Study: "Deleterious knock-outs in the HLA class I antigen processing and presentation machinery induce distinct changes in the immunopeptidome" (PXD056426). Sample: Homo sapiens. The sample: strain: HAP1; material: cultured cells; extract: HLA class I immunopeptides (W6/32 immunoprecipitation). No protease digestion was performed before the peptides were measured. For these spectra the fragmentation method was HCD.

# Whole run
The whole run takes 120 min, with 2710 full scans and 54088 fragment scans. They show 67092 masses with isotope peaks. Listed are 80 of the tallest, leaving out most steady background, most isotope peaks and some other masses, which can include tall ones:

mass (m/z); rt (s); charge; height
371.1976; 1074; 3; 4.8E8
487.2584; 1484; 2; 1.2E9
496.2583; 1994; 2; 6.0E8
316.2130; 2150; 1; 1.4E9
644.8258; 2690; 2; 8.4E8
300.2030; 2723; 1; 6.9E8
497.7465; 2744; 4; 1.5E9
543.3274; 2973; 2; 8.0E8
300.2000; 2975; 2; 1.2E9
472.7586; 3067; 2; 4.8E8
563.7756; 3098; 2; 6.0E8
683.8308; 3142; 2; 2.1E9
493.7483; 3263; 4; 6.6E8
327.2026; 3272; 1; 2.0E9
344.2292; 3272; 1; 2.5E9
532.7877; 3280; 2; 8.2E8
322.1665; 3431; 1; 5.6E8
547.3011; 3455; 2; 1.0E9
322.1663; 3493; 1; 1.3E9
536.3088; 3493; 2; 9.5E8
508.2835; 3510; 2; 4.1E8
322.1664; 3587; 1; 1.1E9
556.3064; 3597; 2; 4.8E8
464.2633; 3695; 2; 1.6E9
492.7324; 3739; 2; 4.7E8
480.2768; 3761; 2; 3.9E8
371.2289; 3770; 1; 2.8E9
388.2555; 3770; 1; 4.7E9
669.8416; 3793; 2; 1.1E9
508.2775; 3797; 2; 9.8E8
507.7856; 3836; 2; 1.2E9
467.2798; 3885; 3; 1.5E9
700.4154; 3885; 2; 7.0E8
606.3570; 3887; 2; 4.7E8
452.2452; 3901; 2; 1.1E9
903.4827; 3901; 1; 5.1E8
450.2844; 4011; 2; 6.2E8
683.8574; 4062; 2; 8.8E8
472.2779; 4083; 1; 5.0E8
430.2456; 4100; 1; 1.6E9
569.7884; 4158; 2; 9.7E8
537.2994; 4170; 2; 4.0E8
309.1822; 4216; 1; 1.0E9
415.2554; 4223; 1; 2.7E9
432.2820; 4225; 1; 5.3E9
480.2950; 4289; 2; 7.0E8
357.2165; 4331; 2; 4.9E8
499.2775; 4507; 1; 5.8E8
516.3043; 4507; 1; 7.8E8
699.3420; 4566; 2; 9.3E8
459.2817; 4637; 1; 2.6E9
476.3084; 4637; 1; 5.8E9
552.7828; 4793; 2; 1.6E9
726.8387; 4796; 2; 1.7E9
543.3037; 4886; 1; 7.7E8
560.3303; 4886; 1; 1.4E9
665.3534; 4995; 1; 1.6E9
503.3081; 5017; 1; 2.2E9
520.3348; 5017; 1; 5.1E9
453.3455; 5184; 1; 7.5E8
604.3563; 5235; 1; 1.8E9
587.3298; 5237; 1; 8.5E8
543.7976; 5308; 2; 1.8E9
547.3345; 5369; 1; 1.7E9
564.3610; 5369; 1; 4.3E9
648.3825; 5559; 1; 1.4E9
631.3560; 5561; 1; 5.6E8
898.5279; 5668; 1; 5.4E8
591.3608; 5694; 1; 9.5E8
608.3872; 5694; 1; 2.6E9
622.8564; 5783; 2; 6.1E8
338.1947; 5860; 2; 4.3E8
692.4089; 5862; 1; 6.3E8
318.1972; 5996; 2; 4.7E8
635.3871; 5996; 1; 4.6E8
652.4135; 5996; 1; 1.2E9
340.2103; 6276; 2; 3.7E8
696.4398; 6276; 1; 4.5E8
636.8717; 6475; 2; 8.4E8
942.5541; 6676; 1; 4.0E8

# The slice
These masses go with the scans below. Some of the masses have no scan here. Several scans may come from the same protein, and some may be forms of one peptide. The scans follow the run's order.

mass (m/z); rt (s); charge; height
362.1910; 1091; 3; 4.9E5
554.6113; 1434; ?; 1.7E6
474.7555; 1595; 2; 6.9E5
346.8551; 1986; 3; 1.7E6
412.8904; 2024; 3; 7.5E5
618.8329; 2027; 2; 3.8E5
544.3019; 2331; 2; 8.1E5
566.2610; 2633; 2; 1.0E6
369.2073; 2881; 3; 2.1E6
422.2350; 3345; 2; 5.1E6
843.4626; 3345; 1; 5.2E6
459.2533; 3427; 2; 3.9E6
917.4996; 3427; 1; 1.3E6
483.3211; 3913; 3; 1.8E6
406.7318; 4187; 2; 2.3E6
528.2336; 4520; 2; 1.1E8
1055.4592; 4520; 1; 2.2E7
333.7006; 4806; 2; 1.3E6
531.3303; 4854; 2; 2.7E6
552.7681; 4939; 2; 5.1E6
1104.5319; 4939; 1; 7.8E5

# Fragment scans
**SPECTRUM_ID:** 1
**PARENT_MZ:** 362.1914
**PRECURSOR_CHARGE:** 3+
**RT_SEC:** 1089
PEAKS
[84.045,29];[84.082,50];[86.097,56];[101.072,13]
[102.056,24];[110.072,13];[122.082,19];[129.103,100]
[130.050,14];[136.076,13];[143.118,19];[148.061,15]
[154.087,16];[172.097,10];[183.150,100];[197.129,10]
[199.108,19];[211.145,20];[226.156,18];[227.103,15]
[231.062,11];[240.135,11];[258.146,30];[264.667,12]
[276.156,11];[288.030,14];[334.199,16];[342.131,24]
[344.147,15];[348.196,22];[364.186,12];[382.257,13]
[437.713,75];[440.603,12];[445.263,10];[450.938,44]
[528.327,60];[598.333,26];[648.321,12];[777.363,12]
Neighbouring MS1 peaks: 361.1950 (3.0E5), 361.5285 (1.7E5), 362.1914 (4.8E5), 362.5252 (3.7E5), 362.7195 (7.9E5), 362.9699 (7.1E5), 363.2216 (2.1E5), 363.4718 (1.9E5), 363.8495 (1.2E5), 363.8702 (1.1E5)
Fragment matches: y1 at 148.061 | y2 at 276.156 | y5 at 648.321 | y6 at 777.363 | y7++ at 437.713 | b2 at 211.145 | y1-H2O at 130.050 | y2-H2O at 258.146 | a2 at 183.150 | int(PED) at 342.131 | imm(E-H2O) at 84.045 | imm(K-NH3) at 84.082 | imm(L/I) at 86.097 | imm(E) at 102.056
ID: PIPEDEKKE
Chance of being right: 99%

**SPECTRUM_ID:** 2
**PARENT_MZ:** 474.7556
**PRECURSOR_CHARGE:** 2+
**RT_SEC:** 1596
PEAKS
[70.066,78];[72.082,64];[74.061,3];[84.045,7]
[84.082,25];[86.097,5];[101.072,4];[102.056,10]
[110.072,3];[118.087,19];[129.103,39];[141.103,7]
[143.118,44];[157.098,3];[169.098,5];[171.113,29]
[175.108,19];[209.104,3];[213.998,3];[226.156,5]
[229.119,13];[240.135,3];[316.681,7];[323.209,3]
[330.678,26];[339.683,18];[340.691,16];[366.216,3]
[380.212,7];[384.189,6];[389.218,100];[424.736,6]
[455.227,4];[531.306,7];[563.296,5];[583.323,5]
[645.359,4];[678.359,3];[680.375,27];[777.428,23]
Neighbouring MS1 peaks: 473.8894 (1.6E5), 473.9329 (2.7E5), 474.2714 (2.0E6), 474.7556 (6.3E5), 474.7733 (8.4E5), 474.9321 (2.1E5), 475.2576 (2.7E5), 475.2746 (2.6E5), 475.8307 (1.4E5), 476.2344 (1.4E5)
Fragment matches: y1 at 118.087 | y2 at 175.108 | b6 at 645.359 | y2-H2O at 157.098 | imm(V) at 72.082 | imm(T) at 74.061 | imm(E-H2O) at 84.045 | imm(K-NH3) at 84.082 | imm(L/I) at 86.097 | imm(Q) at 101.072 | imm(E) at 102.056
ID: KLSSTQEGV
Chance of being right: 90%

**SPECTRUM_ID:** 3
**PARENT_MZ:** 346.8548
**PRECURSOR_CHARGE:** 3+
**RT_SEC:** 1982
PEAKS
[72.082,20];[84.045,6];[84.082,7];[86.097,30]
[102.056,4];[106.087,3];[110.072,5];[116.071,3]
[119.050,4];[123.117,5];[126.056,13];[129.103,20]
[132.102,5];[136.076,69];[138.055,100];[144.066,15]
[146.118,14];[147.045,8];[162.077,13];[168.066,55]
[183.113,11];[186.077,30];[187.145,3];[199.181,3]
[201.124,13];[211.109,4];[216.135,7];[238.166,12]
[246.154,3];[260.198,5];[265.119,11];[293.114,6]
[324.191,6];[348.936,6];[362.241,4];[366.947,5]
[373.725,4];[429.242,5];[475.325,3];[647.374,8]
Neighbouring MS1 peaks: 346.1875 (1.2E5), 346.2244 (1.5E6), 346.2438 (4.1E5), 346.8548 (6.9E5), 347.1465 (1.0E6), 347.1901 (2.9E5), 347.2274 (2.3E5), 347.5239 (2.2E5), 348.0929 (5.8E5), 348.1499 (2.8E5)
Fragment matches: y1 at 132.102 | y2 at 260.198 | y4 at 475.325 | y4++ at 238.166 | y6 at 647.374 | y6++ at 324.191 | y7++ at 373.725 | b2 at 293.114 | y8-H2O++ at 429.242 | a2 at 265.119 | imm(V) at 72.082 | imm(E-H2O) at 84.045 | imm(K-NH3) at 84.082 | imm(L/I) at 86.097 | imm(E) at 102.056 | imm(Y) at 136.076
ID: YEVGDSKKL
Chance of being right: 99%

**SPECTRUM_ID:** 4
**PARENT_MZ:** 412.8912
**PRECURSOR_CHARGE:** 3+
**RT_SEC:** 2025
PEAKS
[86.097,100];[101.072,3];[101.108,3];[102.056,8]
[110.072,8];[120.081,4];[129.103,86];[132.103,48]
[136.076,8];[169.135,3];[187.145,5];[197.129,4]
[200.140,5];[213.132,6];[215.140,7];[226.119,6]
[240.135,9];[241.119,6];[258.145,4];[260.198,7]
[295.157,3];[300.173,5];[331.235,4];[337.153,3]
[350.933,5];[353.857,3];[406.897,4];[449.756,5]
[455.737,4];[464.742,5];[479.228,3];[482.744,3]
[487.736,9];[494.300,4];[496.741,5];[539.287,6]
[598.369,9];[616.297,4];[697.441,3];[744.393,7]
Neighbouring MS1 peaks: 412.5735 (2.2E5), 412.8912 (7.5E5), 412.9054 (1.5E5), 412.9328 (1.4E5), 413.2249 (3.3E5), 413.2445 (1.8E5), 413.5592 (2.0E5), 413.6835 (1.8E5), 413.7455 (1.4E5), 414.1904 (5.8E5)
Fragment matches: y1 at 132.103 | b2 at 258.145 | b5 at 616.297 | b6 at 744.393 | b8++ at 496.741 | b2-H2O at 240.135 | b2-NH3 at 241.119 | b8-H2O++ at 487.736 | a1 at 101.108 | int(TI-CO) at 187.145 | int(TI-H2O) at 197.129 | int(TI) at 215.140 | imm(L/I) at 86.097 | imm(Q) at 101.072 | imm(E) at 102.056
ID: KETQEKM(ox)TIL
Chance of being right: 99%

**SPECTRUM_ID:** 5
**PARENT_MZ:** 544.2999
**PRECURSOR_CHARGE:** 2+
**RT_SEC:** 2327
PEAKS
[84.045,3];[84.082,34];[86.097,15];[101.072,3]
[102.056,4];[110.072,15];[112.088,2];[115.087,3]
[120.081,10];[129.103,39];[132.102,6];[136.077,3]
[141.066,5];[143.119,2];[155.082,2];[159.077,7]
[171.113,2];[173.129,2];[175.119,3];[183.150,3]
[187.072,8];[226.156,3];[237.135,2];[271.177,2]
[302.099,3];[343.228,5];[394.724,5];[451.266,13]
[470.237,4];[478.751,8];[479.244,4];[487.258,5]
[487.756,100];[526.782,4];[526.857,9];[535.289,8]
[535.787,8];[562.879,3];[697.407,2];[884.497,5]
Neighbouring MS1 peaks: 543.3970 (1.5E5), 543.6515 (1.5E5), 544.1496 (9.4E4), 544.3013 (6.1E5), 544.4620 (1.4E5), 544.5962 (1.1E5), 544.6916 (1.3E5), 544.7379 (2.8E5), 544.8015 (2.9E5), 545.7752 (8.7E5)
Fragment matches: y1 at 132.102 | y5++ at 343.228 | y7++ at 451.266 | b2 at 187.072 | b8++ at 478.751 | y2-NH3 at 271.177 | y7-NH3 at 884.497 | b8-NH3++ at 470.237 | a2 at 159.077 | precursor-H2O++ at 535.289 | precursor-NH3++ at 535.787 | imm(E-H2O) at 84.045 | imm(L/I) at 86.097 | imm(Q) at 101.072 | imm(E) at 102.056 | imm(R-NH3) at 112.088
ID: GESERQLRL
Chance of being right: 90%

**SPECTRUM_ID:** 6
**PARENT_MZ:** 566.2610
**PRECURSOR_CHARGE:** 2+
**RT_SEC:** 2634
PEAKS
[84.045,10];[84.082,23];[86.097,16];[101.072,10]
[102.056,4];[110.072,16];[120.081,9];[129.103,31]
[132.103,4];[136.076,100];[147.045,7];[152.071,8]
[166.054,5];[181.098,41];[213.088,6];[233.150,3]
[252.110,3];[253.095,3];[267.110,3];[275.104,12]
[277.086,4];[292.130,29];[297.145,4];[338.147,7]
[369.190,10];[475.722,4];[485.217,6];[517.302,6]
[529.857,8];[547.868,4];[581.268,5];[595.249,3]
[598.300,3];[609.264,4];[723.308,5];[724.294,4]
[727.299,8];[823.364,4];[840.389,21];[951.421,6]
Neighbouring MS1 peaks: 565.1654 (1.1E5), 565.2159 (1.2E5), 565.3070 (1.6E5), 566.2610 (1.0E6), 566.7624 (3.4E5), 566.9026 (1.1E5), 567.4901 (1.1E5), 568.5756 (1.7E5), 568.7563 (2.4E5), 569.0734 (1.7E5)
Fragment matches: y3 at 369.190 | y6 at 727.299 | y7 at 840.389 | b2 at 292.130 | y5-NH3 at 595.249 | y7-NH3 at 823.364 | y8-NH3 at 951.421 | y8-H2O++ at 475.722 | b2-NH3 at 275.104 | int(HN) at 252.110 | int(DH) at 253.095 | imm(Q-NH3) at 84.045 | imm(L/I) at 86.097 | imm(Q) at 101.072 | imm(H) at 110.072 | imm(Y) at 136.076
ID: YQLDQDHNV
Chance of being right: 90%

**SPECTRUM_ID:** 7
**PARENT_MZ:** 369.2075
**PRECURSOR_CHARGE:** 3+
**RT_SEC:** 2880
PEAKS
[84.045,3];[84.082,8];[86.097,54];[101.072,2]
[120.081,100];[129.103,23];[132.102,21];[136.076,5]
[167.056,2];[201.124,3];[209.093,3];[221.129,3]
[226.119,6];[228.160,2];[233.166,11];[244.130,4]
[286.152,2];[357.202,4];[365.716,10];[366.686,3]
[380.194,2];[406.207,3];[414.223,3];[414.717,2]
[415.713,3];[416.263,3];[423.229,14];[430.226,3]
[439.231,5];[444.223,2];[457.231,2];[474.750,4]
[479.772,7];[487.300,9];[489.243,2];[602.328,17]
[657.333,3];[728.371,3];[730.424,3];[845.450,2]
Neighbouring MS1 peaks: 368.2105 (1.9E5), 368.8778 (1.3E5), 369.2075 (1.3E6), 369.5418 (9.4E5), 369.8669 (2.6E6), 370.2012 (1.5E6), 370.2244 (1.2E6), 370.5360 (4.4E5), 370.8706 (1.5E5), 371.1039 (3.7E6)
Fragment matches: y1 at 132.102 | y3 at 416.263 | y4 at 487.300 | y5 at 602.328 | y6 at 730.424 | y6++ at 365.716 | y7 at 845.450 | y7++ at 423.229 | y8++ at 479.772 | y6-NH3++ at 357.202 | y7-H2O++ at 414.223 | y7-NH3++ at 414.717 | b4-NH3++ at 244.130 | a2 at 233.166 | imm(Q-NH3) at 84.045 | imm(K-NH3) at 84.082 | imm(L/I) at 86.097 | imm(Q) at 101.072 | imm(F) at 120.081
ID: FLDKDAQRL
Chance of being right: 99%

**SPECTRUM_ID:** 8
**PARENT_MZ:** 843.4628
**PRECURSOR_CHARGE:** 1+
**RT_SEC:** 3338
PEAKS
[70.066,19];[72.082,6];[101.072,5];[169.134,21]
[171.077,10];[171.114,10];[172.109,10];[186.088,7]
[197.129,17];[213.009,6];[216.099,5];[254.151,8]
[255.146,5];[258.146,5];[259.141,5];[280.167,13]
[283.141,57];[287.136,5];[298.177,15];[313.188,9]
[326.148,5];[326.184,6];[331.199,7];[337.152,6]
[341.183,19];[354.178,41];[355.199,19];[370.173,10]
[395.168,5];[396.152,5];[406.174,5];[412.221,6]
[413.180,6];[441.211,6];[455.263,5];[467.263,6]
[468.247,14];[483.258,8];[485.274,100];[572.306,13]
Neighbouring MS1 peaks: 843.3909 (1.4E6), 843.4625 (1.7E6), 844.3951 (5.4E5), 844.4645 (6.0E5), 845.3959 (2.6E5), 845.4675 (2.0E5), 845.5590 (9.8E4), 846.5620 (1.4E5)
Fragment matches: y3 at 331.199 | y5 at 485.274 | y6 at 572.306 | b2 at 171.114 | y3-H2O at 313.188 | y5-NH3 at 468.247 | b4-H2O at 341.183 | int(PGQ) at 283.141 | int(PGQA) at 354.178 | int(SPGQ) at 370.173 | imm(P) at 70.066 | imm(V) at 72.082 | imm(Q) at 101.072
ID: AVTSPGQAL
Chance of being right: 98%

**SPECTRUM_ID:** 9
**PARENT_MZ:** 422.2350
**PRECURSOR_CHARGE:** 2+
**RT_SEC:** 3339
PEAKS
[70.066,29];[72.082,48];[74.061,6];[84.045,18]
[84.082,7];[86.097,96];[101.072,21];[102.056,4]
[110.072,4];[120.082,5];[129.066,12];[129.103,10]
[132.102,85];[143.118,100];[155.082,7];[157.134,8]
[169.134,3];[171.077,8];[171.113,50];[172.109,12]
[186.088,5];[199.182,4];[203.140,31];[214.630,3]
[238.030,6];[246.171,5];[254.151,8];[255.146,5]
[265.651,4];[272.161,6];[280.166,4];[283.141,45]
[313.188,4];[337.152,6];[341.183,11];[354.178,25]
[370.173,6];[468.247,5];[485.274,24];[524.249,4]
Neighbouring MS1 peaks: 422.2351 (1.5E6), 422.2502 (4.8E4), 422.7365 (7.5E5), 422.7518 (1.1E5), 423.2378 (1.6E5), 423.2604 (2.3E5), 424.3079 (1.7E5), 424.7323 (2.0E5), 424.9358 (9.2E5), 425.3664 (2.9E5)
Fragment matches: y1 at 132.102 | y2 at 203.140 | y5 at 485.274 | b2 at 171.113 | b3 at 272.161 | y3-H2O at 313.188 | y5-NH3 at 468.247 | b3-H2O at 254.151 | b4-H2O at 341.183 | a2 at 143.118 | int(PG) at 155.082 | int(GQ) at 186.088 | int(PGQ) at 283.141 | int(PGQA) at 354.178 | int(SPGQ) at 370.173 | imm(P) at 70.066 | imm(V) at 72.082 | imm(T) at 74.061 | imm(Q-NH3) at 84.045 | imm(L/I) at 86.097 | imm(Q) at 101.072
ID: AVTSPGQAL
Chance of being right: 99%

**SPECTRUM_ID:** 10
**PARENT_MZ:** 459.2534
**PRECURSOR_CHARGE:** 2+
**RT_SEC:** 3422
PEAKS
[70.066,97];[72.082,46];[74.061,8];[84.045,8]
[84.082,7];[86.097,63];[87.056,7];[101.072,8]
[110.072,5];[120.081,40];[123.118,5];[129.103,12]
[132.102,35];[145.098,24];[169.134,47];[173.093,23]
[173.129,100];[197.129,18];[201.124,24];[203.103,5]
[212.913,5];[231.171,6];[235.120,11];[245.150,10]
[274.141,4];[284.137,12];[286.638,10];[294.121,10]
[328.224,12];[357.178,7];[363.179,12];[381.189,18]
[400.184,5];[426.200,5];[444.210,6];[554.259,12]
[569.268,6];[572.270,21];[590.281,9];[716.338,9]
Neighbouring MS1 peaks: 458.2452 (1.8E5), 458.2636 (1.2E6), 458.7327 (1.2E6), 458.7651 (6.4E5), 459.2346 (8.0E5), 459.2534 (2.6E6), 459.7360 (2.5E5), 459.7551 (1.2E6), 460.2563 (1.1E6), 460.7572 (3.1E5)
Fragment matches: y1 at 132.102 | y2 at 231.171 | y3 at 328.224 | b2 at 173.093 | b3 at 274.141 | b6 at 590.281 | b4-H2O at 357.178 | b5-H2O at 444.210 | b6-H2O at 572.270 | a1 at 74.061 | a2 at 145.098 | int(PV-CO) at 169.134 | int(PV) at 197.129 | int(TT) at 203.103 | imm(P) at 70.066 | imm(V) at 72.082 | imm(Q-NH3) at 84.045 | imm(L/I) at 86.097 | imm(Q) at 101.072
ID: TATTSQPVL
Chance of being right: 99%

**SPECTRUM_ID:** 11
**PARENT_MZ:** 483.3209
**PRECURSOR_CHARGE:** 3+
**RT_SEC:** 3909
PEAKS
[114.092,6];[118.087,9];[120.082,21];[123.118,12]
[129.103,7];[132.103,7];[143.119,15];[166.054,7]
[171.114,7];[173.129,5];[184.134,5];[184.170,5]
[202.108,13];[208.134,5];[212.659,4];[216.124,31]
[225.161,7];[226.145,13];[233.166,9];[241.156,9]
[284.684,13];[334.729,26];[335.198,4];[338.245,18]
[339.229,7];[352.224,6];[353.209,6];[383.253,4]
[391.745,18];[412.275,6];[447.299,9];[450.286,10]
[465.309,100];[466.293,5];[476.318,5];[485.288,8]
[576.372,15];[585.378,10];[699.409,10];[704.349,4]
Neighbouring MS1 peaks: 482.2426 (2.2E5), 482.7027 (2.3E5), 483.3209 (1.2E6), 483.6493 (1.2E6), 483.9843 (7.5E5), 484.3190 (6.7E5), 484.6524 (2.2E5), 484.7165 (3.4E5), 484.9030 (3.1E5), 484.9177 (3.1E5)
Fragment matches: none
ID: no peptide assigned

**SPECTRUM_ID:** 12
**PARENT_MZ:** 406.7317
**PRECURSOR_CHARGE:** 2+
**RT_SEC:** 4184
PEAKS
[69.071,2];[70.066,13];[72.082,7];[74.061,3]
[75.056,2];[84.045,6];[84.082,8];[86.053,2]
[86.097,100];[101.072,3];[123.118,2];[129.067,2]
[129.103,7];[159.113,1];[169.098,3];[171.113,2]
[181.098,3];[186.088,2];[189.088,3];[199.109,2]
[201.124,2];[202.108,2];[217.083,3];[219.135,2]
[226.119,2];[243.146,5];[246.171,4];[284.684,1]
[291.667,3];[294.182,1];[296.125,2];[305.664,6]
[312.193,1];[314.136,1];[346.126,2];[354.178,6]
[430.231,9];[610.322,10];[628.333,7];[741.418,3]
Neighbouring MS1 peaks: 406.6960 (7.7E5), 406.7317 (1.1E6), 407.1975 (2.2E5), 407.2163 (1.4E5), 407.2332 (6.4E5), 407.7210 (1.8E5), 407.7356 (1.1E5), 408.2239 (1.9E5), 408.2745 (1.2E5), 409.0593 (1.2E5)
Fragment matches: y3 at 312.193 | y7 at 628.333 | y8 at 741.418 | b5 at 430.231 | y3-H2O at 294.182 | y7-H2O at 610.322 | int(AP) at 169.098 | int(LG) at 171.113 | int(ST) at 189.088 | imm(P) at 70.066 | imm(V) at 72.082 | imm(T) at 74.061 | imm(L/I) at 86.097
ID: ALGSTAPPV
Chance of being right: 70%
Other candidates: another sequence or form, 30%

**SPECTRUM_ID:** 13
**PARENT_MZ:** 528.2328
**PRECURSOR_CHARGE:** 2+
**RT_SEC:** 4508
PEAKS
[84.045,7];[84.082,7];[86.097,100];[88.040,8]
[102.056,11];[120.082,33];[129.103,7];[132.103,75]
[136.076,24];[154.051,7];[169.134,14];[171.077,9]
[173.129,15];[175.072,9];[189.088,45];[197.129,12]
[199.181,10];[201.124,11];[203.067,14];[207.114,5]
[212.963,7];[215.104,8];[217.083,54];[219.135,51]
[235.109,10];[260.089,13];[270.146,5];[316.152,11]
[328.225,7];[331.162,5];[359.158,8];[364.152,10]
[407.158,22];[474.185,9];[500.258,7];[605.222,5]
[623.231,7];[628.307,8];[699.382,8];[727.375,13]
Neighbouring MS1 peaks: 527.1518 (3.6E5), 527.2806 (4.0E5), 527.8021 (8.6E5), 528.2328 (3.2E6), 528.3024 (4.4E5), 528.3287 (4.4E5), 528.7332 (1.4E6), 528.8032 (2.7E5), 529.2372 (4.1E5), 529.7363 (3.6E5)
Fragment matches: y1 at 132.103 | y2 at 219.135 | b2 at 217.083 | b3 at 364.152 | b6 at 623.231 | y2-H2O at 201.124 | y3-H2O at 316.152 | b6-H2O at 605.222 | a2 at 189.088 | int(DS-CO) at 175.072 | int(DS) at 203.067 | int(FS-CO) at 207.114 | int(DV) at 215.104 | int(FS) at 235.109 | int(SGD) at 260.089 | int(SGDV) at 359.158 | int(FSGD) at 407.158 | imm(E-H2O) at 84.045 | imm(L/I) at 86.097 | imm(D) at 88.040 | imm(E) at 102.056 | imm(F) at 120.082
ID: SEFSGDVDSL
Chance of being right: 99%

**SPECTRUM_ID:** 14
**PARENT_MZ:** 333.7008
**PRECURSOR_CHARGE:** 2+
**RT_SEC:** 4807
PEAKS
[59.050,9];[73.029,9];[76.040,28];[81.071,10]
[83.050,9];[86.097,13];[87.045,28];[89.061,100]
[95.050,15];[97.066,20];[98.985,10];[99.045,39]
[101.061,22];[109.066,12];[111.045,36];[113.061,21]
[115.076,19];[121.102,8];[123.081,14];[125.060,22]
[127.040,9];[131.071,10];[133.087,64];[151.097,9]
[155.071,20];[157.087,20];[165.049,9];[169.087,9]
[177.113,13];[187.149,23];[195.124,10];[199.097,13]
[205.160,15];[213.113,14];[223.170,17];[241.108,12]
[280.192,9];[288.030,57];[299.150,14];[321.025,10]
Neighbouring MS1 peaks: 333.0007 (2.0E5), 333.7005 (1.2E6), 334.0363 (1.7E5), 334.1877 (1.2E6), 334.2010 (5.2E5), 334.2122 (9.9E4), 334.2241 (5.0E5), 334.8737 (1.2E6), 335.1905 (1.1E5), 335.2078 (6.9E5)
Fragment matches: none
ID: no peptide assigned

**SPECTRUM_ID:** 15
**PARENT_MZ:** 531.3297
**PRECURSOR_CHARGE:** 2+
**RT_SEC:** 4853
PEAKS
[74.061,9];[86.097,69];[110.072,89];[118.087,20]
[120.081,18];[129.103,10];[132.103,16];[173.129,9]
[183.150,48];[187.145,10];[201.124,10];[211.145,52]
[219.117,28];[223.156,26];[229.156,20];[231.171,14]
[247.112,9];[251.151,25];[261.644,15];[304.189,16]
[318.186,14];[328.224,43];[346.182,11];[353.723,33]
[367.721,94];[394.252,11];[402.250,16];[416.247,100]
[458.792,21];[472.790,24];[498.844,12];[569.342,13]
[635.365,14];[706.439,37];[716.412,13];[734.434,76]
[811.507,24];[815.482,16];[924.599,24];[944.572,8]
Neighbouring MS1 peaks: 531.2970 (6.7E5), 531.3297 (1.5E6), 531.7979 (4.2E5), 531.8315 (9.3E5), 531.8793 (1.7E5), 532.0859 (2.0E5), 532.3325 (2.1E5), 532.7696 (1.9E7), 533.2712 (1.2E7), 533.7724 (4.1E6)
Fragment matches: y1 at 118.087 | y2 at 231.171 | y3 at 328.224 | y7 at 811.507 | y8 at 924.599 | b2 at 251.151 | b4++ at 261.644 | b5 at 635.365 | b5++ at 318.186 | b6 at 734.434 | b6++ at 367.721 | b7++ at 416.247 | b8 at 944.572 | b8++ at 472.790 | a2 at 223.156 | a6 at 706.439 | int(PL-CO) at 183.150 | int(PL) at 211.145 | imm(L/I) at 86.097 | imm(H) at 110.072
ID: HLDRLVPLV
Chance of being right: 99%

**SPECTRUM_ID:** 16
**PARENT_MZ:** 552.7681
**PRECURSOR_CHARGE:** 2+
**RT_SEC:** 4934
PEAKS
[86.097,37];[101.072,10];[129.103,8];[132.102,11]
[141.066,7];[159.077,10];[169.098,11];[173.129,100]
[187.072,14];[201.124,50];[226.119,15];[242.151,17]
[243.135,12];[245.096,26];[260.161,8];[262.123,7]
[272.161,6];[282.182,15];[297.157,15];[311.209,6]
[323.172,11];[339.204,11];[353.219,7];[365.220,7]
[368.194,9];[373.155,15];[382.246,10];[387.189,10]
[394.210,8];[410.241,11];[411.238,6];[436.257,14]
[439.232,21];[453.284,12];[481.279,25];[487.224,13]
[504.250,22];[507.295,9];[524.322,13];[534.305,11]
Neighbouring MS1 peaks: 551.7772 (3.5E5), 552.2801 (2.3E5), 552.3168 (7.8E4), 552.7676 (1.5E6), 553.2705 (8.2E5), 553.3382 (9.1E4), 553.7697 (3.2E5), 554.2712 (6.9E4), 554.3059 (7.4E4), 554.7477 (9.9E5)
Fragment matches: y1 at 132.102 | y2 at 260.161 | y4 at 504.250 | b2 at 201.124 | b3 at 272.161 | b4 at 387.189 | y2-H2O at 242.151 | y2-NH3 at 243.135 | y4-NH3 at 487.224 | a2 at 173.129 | int(AD-CO) at 159.077 | int(AD) at 187.072 | int(PM(ox)) at 245.096 | int(PM(ox)Q) at 373.155 | imm(L/I) at 86.097 | imm(Q) at 101.072
ID: SLADVDPM(ox)QL
Chance of being right: 99%

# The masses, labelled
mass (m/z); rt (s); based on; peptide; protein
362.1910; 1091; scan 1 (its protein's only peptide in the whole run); PIPEDEKKE; SMARCE1 (rests on one peptide)
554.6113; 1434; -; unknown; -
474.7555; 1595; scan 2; KLSSTQEGV; ECPAS
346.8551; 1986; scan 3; YEVGDSKKL; CSDE1
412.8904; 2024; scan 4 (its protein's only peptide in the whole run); KETQEKM(ox)TIL; ATP6V1G1 (rests on one peptide)
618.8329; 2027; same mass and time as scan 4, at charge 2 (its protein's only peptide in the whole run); KETQEKM(ox)TIL; ATP6V1G1 (rests on one peptide)
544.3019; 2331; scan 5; GESERQLRL; ATAD2 (or a close relative)
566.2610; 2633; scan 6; YQLDQDHNV; RSF1
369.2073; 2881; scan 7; FLDKDAQRL; RSF1
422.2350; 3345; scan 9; AVTSPGQAL; ATAD2
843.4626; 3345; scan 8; AVTSPGQAL; ATAD2
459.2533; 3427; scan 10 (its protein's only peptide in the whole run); TATTSQPVL; ABR (rests on one peptide)
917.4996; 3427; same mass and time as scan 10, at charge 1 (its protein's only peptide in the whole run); TATTSQPVL; ABR (rests on one peptide)
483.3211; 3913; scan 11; unknown; -
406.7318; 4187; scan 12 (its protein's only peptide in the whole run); ALGSTAPPV (uncertain); MUC1, if the peptide is right (rests on one peptide)
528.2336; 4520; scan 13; SEFSGDVDSL; CSDE1
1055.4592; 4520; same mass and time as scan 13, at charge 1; SEFSGDVDSL; CSDE1
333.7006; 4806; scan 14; unknown; -
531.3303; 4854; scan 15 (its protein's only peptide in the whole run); HLDRLVPLV; CAND2 (rests on one peptide)
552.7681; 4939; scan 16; SLADVDPM(ox)QL; ATAD2
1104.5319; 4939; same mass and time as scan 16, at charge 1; SLADVDPM(ox)QL; ATAD2

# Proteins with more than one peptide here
- Scans 3 and 13: 2 peptides of Cold shock domain-containing protein E1 (CSDE1, O75534). These scans cover residues 547-556 and 690-698 of its 798 residues.
- Scans 5, 8, 9 and 16: 3 peptides of ATPase family AAA domain-containing protein 2 (ATAD2, Q6PL18). These scans cover residues 410-419, 507-515 and 693-701 of its 1390 residues. 1 of the peptides could also come from a close relative.
- Scans 6 and 7: 2 peptides of Remodeling and spacing factor 1 (RSF1, Q96T23). These scans cover residues 165-173 and 595-603 of its 1441 residues.